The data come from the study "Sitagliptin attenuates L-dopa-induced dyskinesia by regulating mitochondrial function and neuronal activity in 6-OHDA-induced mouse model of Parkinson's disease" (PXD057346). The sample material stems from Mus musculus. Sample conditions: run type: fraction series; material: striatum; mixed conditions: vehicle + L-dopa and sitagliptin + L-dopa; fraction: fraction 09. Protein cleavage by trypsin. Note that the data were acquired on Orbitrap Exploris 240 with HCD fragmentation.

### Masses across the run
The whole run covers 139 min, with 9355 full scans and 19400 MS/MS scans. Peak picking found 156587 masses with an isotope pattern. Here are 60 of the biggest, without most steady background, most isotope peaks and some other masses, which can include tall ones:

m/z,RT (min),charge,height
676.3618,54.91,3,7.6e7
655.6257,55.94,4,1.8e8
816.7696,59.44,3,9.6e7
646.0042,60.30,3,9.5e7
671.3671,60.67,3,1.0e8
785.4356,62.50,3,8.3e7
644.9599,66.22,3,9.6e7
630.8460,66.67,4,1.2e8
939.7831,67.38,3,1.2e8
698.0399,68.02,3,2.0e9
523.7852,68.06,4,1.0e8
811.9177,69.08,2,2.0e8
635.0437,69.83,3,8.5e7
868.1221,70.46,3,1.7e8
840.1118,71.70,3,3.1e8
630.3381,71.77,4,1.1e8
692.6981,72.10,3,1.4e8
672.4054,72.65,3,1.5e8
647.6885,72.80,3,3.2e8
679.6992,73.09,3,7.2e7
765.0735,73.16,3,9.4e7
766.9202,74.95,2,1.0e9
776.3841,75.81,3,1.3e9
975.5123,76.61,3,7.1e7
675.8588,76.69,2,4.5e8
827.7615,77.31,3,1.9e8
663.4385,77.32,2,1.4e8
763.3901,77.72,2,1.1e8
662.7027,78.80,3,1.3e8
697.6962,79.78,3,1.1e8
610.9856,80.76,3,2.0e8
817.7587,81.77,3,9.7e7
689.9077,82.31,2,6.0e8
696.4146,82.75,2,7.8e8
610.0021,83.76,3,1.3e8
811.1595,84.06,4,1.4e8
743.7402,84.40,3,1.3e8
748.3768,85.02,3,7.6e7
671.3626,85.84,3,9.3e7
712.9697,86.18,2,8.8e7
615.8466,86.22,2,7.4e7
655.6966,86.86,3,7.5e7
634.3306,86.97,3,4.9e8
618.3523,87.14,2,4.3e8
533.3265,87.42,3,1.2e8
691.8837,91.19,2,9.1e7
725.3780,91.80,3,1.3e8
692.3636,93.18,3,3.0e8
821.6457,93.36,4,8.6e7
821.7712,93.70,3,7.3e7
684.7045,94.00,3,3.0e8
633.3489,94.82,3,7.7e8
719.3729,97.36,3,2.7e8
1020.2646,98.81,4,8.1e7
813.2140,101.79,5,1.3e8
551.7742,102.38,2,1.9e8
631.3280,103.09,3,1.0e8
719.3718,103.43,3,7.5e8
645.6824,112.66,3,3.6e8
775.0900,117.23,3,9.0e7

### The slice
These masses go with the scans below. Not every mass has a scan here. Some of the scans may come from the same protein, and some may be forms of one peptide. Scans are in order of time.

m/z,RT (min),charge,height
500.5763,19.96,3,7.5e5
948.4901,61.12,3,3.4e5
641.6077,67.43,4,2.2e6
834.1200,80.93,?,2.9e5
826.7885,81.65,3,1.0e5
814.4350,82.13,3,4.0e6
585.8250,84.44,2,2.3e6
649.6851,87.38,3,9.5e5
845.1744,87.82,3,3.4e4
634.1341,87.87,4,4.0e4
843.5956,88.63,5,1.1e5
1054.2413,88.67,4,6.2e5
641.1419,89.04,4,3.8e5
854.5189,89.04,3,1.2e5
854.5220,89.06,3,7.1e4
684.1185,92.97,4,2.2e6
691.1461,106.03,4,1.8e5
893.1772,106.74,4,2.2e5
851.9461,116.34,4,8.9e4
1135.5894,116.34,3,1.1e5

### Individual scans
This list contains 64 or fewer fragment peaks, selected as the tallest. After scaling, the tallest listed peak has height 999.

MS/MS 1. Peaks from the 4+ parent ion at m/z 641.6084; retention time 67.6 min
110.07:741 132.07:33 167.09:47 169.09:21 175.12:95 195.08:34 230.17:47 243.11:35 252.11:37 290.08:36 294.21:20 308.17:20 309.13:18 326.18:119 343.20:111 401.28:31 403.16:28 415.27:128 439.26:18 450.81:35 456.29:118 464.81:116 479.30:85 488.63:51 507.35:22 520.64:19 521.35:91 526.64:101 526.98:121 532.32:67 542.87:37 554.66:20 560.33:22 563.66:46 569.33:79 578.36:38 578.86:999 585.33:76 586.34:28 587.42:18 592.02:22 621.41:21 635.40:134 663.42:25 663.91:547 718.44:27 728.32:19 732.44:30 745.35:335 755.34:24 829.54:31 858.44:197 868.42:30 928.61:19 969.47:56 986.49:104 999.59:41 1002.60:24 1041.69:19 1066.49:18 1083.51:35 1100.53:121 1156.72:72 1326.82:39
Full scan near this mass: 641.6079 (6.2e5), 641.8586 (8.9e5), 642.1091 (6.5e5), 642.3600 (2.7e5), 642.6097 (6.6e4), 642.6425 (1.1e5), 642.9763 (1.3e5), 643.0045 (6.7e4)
Ion assignments: 175.12 y1 +R, 343.20 y3 +PA, 456.29 y4 +L, 585.33 y5 +E, 745.35 y6 +C[+57.0215], 858.44 y7 +I, 986.49 y8 +Q, 1100.53 y9 +N, 587.42 b1 +[+229.1629]-K[+229.1629], 294.21 b1 2+, 829.54 b3 +LE, 415.27 b3 2+, 928.61 b4 +V, 464.81 b4 2+, 1041.69 b5 +L, 521.35 b5 2+, 1156.72 b6 +D, 578.86 b6 2+, 635.40 b7 2+ +I, 1326.82 b8 +G, 663.91 b8 2+, 732.44 b9 2+ +H, 488.63 b9 3+, 526.64 b10 3+ +N, 569.33 b11 3+ +Q, 326.18 y3-NH3, 439.26 y4-NH3, 728.32 y6-NH3, 969.47 y8-NH3, 1083.51 y9-NH3, 167.09 GH-CO internal, 169.09 PA internal, 195.08 GH internal, 243.11 NQ internal, 252.11 HN internal, 290.08 C[+57.0215]E internal, 308.17 IGH internal, 309.13 GHN internal, 403.16 IC[+57.0215]E internal, 110.07 Imm-H, 230.17 cleaved tag, 526.98 b10 3+ M+1
Sequence: [+229.1629]-K[+229.1629]LEVLDIGHNQIC[+57.0215]ELPAR - 99%
Protein: PH domain leucine-rich repeat-containing protein phosphatase 1 (Phlpp1, Q8CHE4)

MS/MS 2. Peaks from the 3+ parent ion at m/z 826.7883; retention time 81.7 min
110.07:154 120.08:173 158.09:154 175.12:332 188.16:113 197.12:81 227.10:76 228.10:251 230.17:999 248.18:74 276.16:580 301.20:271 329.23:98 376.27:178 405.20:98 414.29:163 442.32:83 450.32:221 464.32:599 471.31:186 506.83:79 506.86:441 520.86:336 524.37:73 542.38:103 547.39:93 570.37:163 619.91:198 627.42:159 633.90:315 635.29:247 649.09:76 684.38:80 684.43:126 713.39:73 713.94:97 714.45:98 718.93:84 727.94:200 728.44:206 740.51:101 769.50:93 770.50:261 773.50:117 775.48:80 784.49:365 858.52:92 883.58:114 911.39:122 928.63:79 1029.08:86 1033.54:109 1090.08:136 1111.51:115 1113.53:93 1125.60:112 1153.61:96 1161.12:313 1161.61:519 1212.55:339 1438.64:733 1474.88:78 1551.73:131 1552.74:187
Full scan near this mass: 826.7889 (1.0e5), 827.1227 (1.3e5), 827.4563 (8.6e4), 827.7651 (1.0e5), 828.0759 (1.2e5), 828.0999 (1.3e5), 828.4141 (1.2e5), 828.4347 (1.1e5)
Ion assignments: 175.12 y1 +R, 276.16 y2 +T, 405.20 y3 +E, 635.29 y5 +TE, 911.39 y7 +FE, 1111.51 y9 +SL, 1212.55 y10 +T, 1438.64 y12 +PE, 1551.73 y13 +L, 301.20 b1 +[+229.1629]-A, 414.29 b2 +L, 471.31 b3 +G, 570.37 b4 +V, 464.32 b5 2+ +K[+229.1629], 520.86 b6 2+ +L, 633.90 b8 2+ +PE, 684.43 b9 2+ +T, 727.94 b10 2+ +S, 784.49 b11 2+ +L, 158.09 y1-NH3, 718.93 b10-H2O 2+, 775.48 b11-H2O 2+, 542.38 a4, 227.10 PE internal, 120.08 Imm-F, 230.17 cleaved tag, 728.44 b10 2+ M+1, 1552.74 y13 M+1
Sequence: [+229.1629]-ALGVK[+229.1629]LPETSLFETEETR - 99%
Protein: Lysine--tRNA ligase (Kars1, Q99MN1)

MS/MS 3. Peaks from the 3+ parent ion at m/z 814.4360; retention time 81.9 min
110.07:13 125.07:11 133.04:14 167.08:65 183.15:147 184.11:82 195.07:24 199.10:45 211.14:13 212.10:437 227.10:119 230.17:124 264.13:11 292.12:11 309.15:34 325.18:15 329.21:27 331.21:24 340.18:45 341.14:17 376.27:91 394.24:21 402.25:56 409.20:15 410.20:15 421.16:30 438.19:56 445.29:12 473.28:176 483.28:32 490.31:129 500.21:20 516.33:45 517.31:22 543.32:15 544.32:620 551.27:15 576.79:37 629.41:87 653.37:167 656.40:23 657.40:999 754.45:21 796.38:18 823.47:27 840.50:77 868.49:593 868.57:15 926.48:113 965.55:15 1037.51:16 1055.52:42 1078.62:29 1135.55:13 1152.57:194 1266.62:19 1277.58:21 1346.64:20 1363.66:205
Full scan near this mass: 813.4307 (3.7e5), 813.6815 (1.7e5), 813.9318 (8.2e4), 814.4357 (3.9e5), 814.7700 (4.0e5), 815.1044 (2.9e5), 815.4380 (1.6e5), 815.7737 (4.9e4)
Ion assignments: 376.27 y1 +K[+229.1629], 490.31 y2 +N, 653.37 y3 +Y, 926.48 y5 +IC[+57.0215], 1055.52 y6 +E, 1152.57 y7 +P, 576.79 y7 2+, 1266.62 y8 +N, 1363.66 y9 +P, 331.21 b1 +[+229.1629]-T, 402.25 b2 +A, 473.28 b3 +A, 544.32 b4 +A, 657.40 b5 +L, 754.45 b6 +P, 868.49 b7 +N, 965.55 b8 +P, 1078.62 b9 +I, 796.38 y4-NH3, 1037.51 y6-H2O, 1135.55 y7-NH3, 1346.64 y9-NH3, 445.29 a3, 516.33 a4, 629.41 a5, 840.50 a7, 183.15 LP-CO internal, 184.11 PN-CO internal, 199.10 PE-CO internal, 211.14 LP internal, 212.10 PN internal, 227.10 PE internal, 309.15 PNP internal, 325.18 LPN internal, 340.18 PEI internal, 341.14 NPE internal, 438.19 PNPE internal, 500.21 PEIC[+57.0215] internal, 551.27 PNPEI internal, 133.04 Imm-C(cam), 230.17 cleaved tag
Sequence: [+229.1629]-TAAALPNPIPNPEIC[+57.0215]YNK[+229.1629] - 99%
Protein: Aldehyde dehydrogenase X, mitochondrial (Aldh1b1, Q9CZS1)

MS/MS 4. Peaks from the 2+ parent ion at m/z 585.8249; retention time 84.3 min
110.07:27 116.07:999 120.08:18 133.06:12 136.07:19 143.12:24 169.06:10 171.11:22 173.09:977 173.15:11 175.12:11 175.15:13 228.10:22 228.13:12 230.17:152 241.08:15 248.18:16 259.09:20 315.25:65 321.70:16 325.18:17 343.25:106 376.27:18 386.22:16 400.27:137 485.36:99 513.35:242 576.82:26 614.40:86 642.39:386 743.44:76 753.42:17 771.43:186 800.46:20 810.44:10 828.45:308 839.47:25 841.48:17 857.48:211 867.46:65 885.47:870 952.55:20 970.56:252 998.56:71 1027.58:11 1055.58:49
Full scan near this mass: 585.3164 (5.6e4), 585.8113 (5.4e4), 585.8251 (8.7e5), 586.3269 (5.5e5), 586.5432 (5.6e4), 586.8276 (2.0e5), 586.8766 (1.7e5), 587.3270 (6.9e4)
Ion assignments: 116.07 y1 +P, 173.09 y2 +G, 343.25 b1 +[+229.1629]-L, 400.27 b2 +G, 513.35 b3 +L, 642.39 b4 +E, 771.43 b5 +E, 828.45 b6 +G, 885.47 b7 +G, 998.56 b8 +L, 1055.58 b9 +G, 325.18 y4-H2O, 753.42 b5-H2O, 810.44 b6-H2O, 867.46 b7-H2O, 315.25 a1, 485.36 a3, 614.40 a4, 743.44 a5, 800.46 a6, 857.48 a7, 970.56 a8, 1027.58 a9, 576.82 precursor-H2O 2+, 143.12 GL-CO internal, 171.11 GL internal, 228.13 GGL internal, 241.08 EE-H2O internal, 259.09 EE internal, 230.17 cleaved tag
Sequence: [+229.1629]-LGLEEGGLGP - 99%
Protein: Phosphatidylinositol 4,5-bisphosphate 5-phosphatase A (Inpp5j, P59644)

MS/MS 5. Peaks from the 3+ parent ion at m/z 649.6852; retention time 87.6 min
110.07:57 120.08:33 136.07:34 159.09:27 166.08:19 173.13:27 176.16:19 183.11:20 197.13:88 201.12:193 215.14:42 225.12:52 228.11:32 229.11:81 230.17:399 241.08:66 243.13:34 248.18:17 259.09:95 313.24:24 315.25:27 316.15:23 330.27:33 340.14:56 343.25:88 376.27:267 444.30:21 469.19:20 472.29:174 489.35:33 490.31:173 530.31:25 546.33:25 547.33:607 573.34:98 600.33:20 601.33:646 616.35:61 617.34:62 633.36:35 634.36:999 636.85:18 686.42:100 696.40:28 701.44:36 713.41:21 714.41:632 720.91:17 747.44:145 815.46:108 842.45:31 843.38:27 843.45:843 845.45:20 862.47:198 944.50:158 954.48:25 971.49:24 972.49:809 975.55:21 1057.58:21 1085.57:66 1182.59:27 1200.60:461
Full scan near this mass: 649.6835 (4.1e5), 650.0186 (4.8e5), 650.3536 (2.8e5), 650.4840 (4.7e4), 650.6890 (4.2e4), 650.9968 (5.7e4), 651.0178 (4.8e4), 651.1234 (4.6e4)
Ion assignments: 376.27 y1 +K[+229.1629], 490.31 y2 +N, 547.33 y3 +G, 634.36 y4 +S, 747.44 y5 +I, 862.47 y6 +D, 975.55 y7 +I, 343.25 b1 +[+229.1629]-L, 472.29 b2 +E, 601.33 b3 +E, 714.41 b4 +L, 843.45 b5 +E, 972.49 b6 +E, 1085.57 b7 +I, 1200.60 b8 +D, 530.31 y3-NH3, 616.35 y4-H2O, 617.34 y4-NH3, 845.45 y6-NH3, 696.40 b4-H2O, 954.48 b6-H2O, 1182.59 b8-H2O, 315.25 a1, 444.30 a2, 573.34 a3, 686.42 a4, 815.46 a5, 944.50 a6, 1057.58 a7, 173.13 IS-CO internal, 183.11 IS-H2O internal, 201.12 IS internal, 215.14 EL-CO internal, 225.12 EL-H2O internal, 229.11 ID internal, 241.08 EE-H2O internal, 243.13 EL internal, 259.09 EE internal, 316.15 DIS internal, 230.17 cleaved tag
Sequence: [+229.1629]-LEELEEIDISGNK[+229.1629] - 99%
Protein: PH domain leucine-rich repeat-containing protein phosphatase 1 (Phlpp1, Q8CHE4)

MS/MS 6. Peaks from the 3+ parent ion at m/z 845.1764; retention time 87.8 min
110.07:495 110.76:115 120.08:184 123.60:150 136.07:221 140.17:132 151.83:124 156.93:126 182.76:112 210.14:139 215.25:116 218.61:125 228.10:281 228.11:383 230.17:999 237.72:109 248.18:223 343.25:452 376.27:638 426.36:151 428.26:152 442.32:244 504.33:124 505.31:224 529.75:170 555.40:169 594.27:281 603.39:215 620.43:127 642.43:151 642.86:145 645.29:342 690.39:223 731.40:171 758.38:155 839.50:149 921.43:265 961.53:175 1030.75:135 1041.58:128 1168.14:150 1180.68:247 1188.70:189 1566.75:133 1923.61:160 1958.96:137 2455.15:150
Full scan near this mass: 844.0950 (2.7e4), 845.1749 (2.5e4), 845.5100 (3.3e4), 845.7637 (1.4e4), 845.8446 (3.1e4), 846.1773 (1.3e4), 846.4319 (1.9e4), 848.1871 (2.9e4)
Ion assignments: 376.27 y1 +K[+229.1629], 504.33 y2 +Q, 690.39 y4 +GE, 961.53 y7 +SIA, 343.25 b1 +[+229.1629]-L, 442.32 b2 +V, 555.40 b3 +L, 642.43 b4 +S, 839.50 precursor-NH3 3+, 230.17 cleaved tag
Sequence: [+229.1629]-LVLSSPRPVLAPLSIAGEQK[+229.1629] - 90%
Protein: Phosphatidylinositol 4,5-bisphosphate 5-phosphatase A (Inpp5j, P59644)

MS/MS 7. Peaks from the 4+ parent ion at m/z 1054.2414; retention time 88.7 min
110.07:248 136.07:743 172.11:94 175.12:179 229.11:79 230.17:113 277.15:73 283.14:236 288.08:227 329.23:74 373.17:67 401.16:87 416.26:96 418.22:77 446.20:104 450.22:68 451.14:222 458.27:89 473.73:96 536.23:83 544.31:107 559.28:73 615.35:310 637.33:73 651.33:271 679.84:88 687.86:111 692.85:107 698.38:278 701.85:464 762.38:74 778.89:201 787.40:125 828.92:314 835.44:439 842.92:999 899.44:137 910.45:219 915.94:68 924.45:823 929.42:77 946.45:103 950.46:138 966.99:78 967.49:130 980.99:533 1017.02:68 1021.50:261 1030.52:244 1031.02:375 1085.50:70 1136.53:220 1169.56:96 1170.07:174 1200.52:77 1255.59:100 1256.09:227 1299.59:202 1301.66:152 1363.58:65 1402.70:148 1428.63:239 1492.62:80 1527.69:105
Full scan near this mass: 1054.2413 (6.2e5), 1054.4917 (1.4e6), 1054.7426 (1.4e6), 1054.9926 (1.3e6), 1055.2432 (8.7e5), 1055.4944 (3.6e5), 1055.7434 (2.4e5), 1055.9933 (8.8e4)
Ion assignments: 175.12 y1 +R, 416.26 y3 +LQ, 544.31 y4 +Q, 615.35 y5 +A, 762.38 y6 +M[+15.9949], 899.44 y7 +H, 450.22 y7 2+, 1085.50 y9 +AD, 1200.52 y10 +D, 1363.58 y11 +Y, 1492.62 y12 +E, 329.23 b1 +[+229.1629]-V, 458.27 b2 +E, 946.45 b6, 473.73 b6 2+, 1301.66 b9 +LLE, 651.33 b9 2+, 1402.70 b10 +T, 701.85 b10 2+, 778.89 b12 2+ +PG, 842.92 b13 2+ +Q, 924.45 b14 2+ +Y, 980.99 b15 2+ +L, 1030.52 b16 2+ +V, 1169.56 b18 2+ +YN[+0.9840], 1255.59 b20 2+ +GD, 698.38 y6-CH4SO, 835.44 y7-CH4SO, 418.22 y7-CH4SO 2+, 950.46 y8-CH4SO, 1021.50 y9-CH4SO, 1136.53 y10-CH4SO, 1299.59 y11-CH4SO, 1428.63 y12-CH4SO, 1527.69 y13-CH4SO, 929.42 b6-NH3, 692.85 b10-H2O 2+, 915.94 b14-NH3 2+, 229.11 DL internal, 277.15 YL internal, 283.14 PGQ internal, 288.08 N[+0.9840]GD internal, 401.16 N[+0.9840]GDL internal, 446.20 PGQY internal, 451.14 YN[+0.9840]GD internal, 559.28 PGQYL internal, 110.07 Imm-H, 136.07 Imm-Y, 230.17 cleaved tag, 1031.02 b16 2+ M+1, 1170.07 b18 2+ M+1, 1256.09 b20 2+ M+1
Sequence: [+229.1629]-VEGC[+57.0215]RDLLETPGQYLVYN[+0.9840]GDLVEYDADHM[+15.9949]AQLQR - 90%
Protein: Exocyst complex component 8 (Exoc8, Q6PGF7)

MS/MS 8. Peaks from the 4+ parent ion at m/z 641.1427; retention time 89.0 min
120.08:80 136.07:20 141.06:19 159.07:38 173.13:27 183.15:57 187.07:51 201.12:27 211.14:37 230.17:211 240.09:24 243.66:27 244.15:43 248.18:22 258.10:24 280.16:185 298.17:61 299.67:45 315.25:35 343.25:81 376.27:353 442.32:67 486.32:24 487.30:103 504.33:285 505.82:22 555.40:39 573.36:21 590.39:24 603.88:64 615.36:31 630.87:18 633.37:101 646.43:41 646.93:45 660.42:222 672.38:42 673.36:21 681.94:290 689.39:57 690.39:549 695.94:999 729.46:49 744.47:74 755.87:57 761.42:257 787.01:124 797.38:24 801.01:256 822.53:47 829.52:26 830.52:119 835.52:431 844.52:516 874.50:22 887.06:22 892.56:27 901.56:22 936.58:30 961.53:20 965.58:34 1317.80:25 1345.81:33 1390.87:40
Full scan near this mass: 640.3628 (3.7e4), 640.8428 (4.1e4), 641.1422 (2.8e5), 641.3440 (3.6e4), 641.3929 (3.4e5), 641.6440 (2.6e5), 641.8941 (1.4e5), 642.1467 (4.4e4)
Against scan 6, this peptide measures about 28.03 Da heavier. Shared peaks include that scan's b1, b2, b3, y1, y2, y4 and y7.
Ion assignments: 376.27 y1 +K[+229.1629], 504.33 y2 +Q, 633.37 y3 +E, 690.39 y4 +G, 761.42 y5 +A, 874.50 y6 +I, 961.53 y7 +S, 343.25 b1 +[+229.1629]-L, 442.32 b2 +V, 555.40 b3 +L, 729.46 b5 +SS, 505.82 b7 2+ +PR[+28.0313], 603.88 b9 2+ +PV, 660.42 b10 2+ +L, 1390.87 b11 +A, 695.94 b11 2+, 744.47 b12 2+ +P, 801.01 b13 2+ +L, 844.52 b14 2+ +S, 936.58 b16 2+ +IA, 486.32 y2-H2O, 487.30 y2-NH3, 244.15 y2-NH3 2+, 615.36 y3-H2O, 672.38 y4-H2O, 673.36 y4-NH3, 835.52 b14-H2O 2+, 892.56 b15-NH3 2+, 315.25 a1, 159.07 GE-CO internal, 173.13 LS-CO internal, 183.15 PL-CO internal, 187.07 GE internal, 201.12 LS internal, 211.14 PL internal, 240.09 EQ-H2O internal, 258.10 EQ internal, 280.16 PLS-H2O internal, 298.17 PLS internal, 230.17 cleaved tag
Sequence: [+229.1629]-LVLSSPR[+28.0313]PVLAPLSIAGEQK[+229.1629] - 85%
Protein: Phosphatidylinositol 4,5-bisphosphate 5-phosphatase A (Inpp5j, P59644)

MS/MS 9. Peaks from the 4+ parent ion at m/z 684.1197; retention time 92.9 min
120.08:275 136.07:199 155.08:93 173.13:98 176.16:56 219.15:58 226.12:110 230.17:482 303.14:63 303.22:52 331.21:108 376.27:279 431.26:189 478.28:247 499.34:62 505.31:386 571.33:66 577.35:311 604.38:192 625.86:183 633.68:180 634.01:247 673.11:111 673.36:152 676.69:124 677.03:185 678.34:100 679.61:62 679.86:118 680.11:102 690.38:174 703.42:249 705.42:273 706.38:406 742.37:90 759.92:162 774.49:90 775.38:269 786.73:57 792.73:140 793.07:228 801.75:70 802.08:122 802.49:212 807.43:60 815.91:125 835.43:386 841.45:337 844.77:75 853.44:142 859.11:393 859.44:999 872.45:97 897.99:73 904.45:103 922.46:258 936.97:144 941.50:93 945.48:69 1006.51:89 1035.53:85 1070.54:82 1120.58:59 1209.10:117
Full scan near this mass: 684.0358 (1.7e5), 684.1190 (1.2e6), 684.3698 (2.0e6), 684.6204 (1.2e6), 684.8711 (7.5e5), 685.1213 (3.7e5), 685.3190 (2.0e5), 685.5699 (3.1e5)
Ion assignments: 376.27 y1 +K[+229.1629], 505.31 y2 +E, 604.38 y3 +V, 705.42 y4 +T, 431.26 y5 2+ +R, 625.86 y8 2+ +FLE, 690.38 y9 2+ +E, 633.68 y13 3+, 676.69 y14 3+ +E, 801.75 y17 3+ +FVE, 331.21 b1 +[+229.1629]-T, 478.28 b2 +F, 577.35 b3 +V, 706.38 b4 +E, 835.43 b5 +E, 922.46 b6 +S, 1035.53 b7 +I, 742.37 b10 2+ +YRE, 815.91 b11 2+ +F, 872.45 b12 2+ +L, 936.97 b13 2+ +E, 786.73 b17 3+, 759.92 y10-NH3 2+, 841.45 y11-NH3 2+, 897.99 y12-NH3 2+, 941.50 y13-NH3 2+, 1070.54 y15-NH3 2+, 904.45 b6-H2O, 1006.51 b14-NH3 2+, 303.22 a1, 807.43 a5, 679.61 precursor-H2O 4+, 679.86 precursor-NH3 4+, 120.08 Imm-F, 136.07 Imm-Y, 230.17 cleaved tag, 634.01 y13 3+ M+1, 677.03 y14 3+ M+1, 680.11 precursor-NH3 4+ M+1, 802.08 y17 3+ M+1
Sequence: [+229.1629]-TFVEESIYREFLERTVEK[+229.1629] - 99%
Protein: Aldehyde dehydrogenase X, mitochondrial (Aldh1b1, Q9CZS1)

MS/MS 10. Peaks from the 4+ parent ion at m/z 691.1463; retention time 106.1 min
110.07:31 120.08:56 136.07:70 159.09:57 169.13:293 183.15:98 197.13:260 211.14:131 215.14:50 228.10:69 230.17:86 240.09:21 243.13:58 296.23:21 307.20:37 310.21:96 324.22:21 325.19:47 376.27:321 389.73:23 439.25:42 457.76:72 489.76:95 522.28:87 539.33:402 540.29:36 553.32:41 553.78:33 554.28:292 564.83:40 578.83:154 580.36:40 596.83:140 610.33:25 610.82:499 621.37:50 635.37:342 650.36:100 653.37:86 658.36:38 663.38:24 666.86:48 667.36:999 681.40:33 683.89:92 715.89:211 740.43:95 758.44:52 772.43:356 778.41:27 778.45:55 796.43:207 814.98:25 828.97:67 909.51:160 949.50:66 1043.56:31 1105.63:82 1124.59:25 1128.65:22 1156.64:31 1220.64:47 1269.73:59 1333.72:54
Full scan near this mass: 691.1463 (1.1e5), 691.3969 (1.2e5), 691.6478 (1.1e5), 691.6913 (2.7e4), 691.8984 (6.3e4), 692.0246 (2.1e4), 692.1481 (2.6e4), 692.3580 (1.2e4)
Ion assignments: 376.27 y1 +K[+229.1629], 539.33 y2 +Y, 796.43 y4 +EQ, 909.51 y5 +L, 1105.63 y7 +PV, 553.32 y7 2+, 489.76 b4 2+, 554.28 b5 2+ +E, 1220.64 b6 +L, 610.82 b6 2+, 1333.72 b7 +L, 667.36 b7 2+, 715.89 b8 2+ +P, 772.43 b9 2+ +L, 828.97 b10 2+ +I, 650.36 y3-NH3, 1043.56 b5-CH4SO, 1156.64 b6-CH4SO, 1269.73 b7-CH4SO, 658.36 b7-H2O 2+, 169.13 PV-CO internal, 183.15 LP-CO internal, 197.13 PV internal, 211.14 LP internal, 215.14 EL-CO internal, 243.13 EL internal, 310.21 IPV internal, 324.22 LLP internal, 439.25 PVLE internal, 136.07 Imm-Y, 230.17 cleaved tag
Sequence: [+229.1629]-EK[+229.1629]M[+15.9949]DELLPLIPVLEQYK[+229.1629] - 99%
Protein: Noelin-3 (Olfm3, P63056)

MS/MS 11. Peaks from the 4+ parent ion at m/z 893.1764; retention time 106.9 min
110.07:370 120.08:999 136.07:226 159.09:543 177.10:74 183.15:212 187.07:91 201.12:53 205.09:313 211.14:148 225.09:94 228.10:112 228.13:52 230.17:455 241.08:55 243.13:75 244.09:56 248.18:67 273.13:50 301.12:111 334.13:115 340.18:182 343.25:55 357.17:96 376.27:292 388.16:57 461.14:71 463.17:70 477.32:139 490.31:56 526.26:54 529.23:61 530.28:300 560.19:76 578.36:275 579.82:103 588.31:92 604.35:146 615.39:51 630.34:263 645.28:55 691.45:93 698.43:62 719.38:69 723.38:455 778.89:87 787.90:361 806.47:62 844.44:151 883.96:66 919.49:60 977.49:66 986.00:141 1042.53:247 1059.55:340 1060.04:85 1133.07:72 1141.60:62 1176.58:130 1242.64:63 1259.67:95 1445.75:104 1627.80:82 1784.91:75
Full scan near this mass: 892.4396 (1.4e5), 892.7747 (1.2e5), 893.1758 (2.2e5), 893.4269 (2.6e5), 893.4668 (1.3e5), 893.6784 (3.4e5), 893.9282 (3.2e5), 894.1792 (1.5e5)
Ion assignments: 376.27 y1 +K[+229.1629], 490.31 y2 +N, 604.35 y3 +N, 719.38 y4 +D, 1059.55 y7 +PSR, 530.28 y7 2+, 579.82 y8 2+ +V, 1259.67 y9 +T, 630.34 y9 2+, 1445.75 y10 +W, 723.38 y10 2+, 787.90 y11 2+ +E, 844.44 y12 2+ +L, 1784.91 y13 +P, 986.00 y14 2+ +W, 1133.07 y16 2+ +FF, 1176.58 y17 2+ +S, 205.09 b2 +FG, 334.13 b3 +E, 463.17 b4 +E, 1042.53 y7-NH3, 1141.60 y8-NH3, 1242.64 y9-NH3, 778.89 y11-H2O 2+, 883.96 y13-H2O 2+, 977.49 y14-NH3 2+, 560.19 b5-NH3, 177.10 a2, 183.15 PL-CO internal, 187.07 GE internal, 201.12 TV internal, 211.14 PL internal, 225.09 HS internal, 228.13 NI internal, 243.13 IE internal, 244.09 EN internal, 273.13 YH-CO internal, 301.12 YH internal, 340.18 PLE internal, 357.17 ENI internal, 388.16 YHS internal, 526.26 WPLE internal, 529.23 EVYH internal, 110.07 Imm-H, 120.08 Imm-F, 136.07 Imm-Y, 159.09 Imm-W, 230.17 cleaved tag
Sequence: FGEENIEVYHSFFWPLEWTVPSRDNNK[+229.1629] - 99%
Protein: Thioredoxin reductase 1, cytoplasmic (Txnrd1, Q9JMH6)

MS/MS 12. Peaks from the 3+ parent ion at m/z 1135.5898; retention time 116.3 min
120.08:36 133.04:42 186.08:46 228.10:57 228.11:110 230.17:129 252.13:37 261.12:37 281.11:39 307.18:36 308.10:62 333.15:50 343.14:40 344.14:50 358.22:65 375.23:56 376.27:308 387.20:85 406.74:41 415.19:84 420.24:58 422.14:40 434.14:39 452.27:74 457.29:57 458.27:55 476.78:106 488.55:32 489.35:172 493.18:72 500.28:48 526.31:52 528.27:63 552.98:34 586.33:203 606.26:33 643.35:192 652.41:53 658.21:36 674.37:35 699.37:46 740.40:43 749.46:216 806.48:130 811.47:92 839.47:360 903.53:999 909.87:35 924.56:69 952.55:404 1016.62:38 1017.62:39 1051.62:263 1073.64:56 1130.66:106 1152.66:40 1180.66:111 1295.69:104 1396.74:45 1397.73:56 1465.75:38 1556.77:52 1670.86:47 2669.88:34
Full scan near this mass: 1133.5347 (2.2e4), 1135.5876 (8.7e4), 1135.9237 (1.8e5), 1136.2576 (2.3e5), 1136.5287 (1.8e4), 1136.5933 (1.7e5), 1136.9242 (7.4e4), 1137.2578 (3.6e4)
Ion assignments: 376.27 y1 +K[+229.1629], 489.35 y2 +I, 652.41 y3 +Y, 749.46 y4 +P, 375.23 y4 2+, 806.48 y5 +G, 903.53 y6 +P, 452.27 y6 2+, 1016.62 y7 +L, 1073.64 y8 +G, 1130.66 y9 +G, 358.22 b1 +[+229.1629]-Q, 457.29 b2 +V, 586.33 b3 +Q[+0.9840], 643.35 b4 +G, 740.40 b5 +P, 839.47 b6 +V, 952.55 b7 +L, 1051.62 b8 +V, 1180.66 b9 +E, 1295.69 b10 +D, 1396.74 b11 +T, 1556.77 b12 +C[+57.0215], 811.47 a6, 924.56 a7, 1152.66 a9, 186.08 NA internal, 252.13 PGP internal, 261.12 PY internal, 308.10 C[+57.0215]F internal, 333.15 FNA internal, 344.14 VED internal, 415.19 PGPY internal, 422.14 C[+57.0215]FN internal, 434.14 C[+57.0215]LC[+57.0215] internal, 493.18 C[+57.0215]FNA internal, 528.27 PGPYI internal, 120.08 Imm-F, 133.04 Imm-C(cam), 230.17 cleaved tag, 1017.62 y7 M+1
Sequence: [+229.1629]-QVQ[+0.9840]GPVLVEDTC[+57.0215]LC[+57.0215]FNALGGLPGPYIK[+229.1629] - 95%
Protein: Inosine triphosphate pyrophosphatase (Itpa, Q9D892)

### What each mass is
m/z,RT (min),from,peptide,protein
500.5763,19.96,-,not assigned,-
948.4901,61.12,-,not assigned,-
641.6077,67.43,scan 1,[+229.1629]-K[+229.1629]LEVLDIGHNQIC[+57.0215]ELPAR,Phlpp1
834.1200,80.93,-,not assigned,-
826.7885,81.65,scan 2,[+229.1629]-ALGVK[+229.1629]LPETSLFETEETR,Kars1
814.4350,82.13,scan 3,[+229.1629]-TAAALPNPIPNPEIC[+57.0215]YNK[+229.1629],Aldh1b1
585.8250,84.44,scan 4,[+229.1629]-LGLEEGGLGP,Inpp5j
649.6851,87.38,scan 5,[+229.1629]-LEELEEIDISGNK[+229.1629],Phlpp1
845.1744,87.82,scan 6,[+229.1629]-LVLSSPRPVLAPLSIAGEQK[+229.1629],Inpp5j
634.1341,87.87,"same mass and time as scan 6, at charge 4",[+229.1629]-LVLSSPRPVLAPLSIAGEQK[+229.1629],Inpp5j
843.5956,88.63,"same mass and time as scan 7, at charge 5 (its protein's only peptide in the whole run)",[+229.1629]-VEGC[+57.0215]RDLLETPGQYLVYN[+0.9840]GDLVEYDADHM[+15.9949]AQLQR,Exoc8 (rests on one peptide)
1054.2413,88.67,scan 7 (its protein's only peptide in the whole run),[+229.1629]-VEGC[+57.0215]RDLLETPGQYLVYN[+0.9840]GDLVEYDADHM[+15.9949]AQLQR,Exoc8 (rests on one peptide)
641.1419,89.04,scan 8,[+229.1629]-LVLSSPR[+28.0313]PVLAPLSIAGEQK[+229.1629],Inpp5j
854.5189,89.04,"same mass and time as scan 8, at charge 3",[+229.1629]-LVLSSPR[+28.0313]PVLAPLSIAGEQK[+229.1629],Inpp5j
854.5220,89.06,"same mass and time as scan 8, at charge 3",[+229.1629]-LVLSSPR[+28.0313]PVLAPLSIAGEQK[+229.1629],Inpp5j
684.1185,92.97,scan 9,[+229.1629]-TFVEESIYREFLERTVEK[+229.1629],Aldh1b1
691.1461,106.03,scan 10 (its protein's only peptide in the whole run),[+229.1629]-EK[+229.1629]M[+15.9949]DELLPLIPVLEQYK[+229.1629],Olfm3 (rests on one peptide)
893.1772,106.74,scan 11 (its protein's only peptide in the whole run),FGEENIEVYHSFFWPLEWTVPSRDNNK[+229.1629],Txnrd1 (rests on one peptide)
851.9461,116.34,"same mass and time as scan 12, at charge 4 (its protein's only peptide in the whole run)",[+229.1629]-QVQ[+0.9840]GPVLVEDTC[+57.0215]LC[+57.0215]FNALGGLPGPYIK[+229.1629],Itpa (rests on one peptide)
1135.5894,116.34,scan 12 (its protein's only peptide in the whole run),[+229.1629]-QVQ[+0.9840]GPVLVEDTC[+57.0215]LC[+57.0215]FNALGGLPGPYIK[+229.1629],Itpa (rests on one peptide)

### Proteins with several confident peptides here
- Scans 1 and 5: 2 peptides of PH domain leucine-rich repeat-containing protein phosphatase 1 (Phlpp1, Q8CHE4). These scans cover residues 874-891 and 1015-1027 of its 1687 residues.
- Scans 3 and 9: 2 peptides of Aldehyde dehydrogenase X, mitochondrial (Aldh1b1, Q9CZS1). These scans cover residues 23-40 and 327-344 of its 519 residues.
- Scans 4, 6 and 8: 2 peptides of Phosphatidylinositol 4,5-bisphosphate 5-phosphatase A (Inpp5j, P59644). These scans cover residues 77-96 and 994-1003 of its 1003 residues.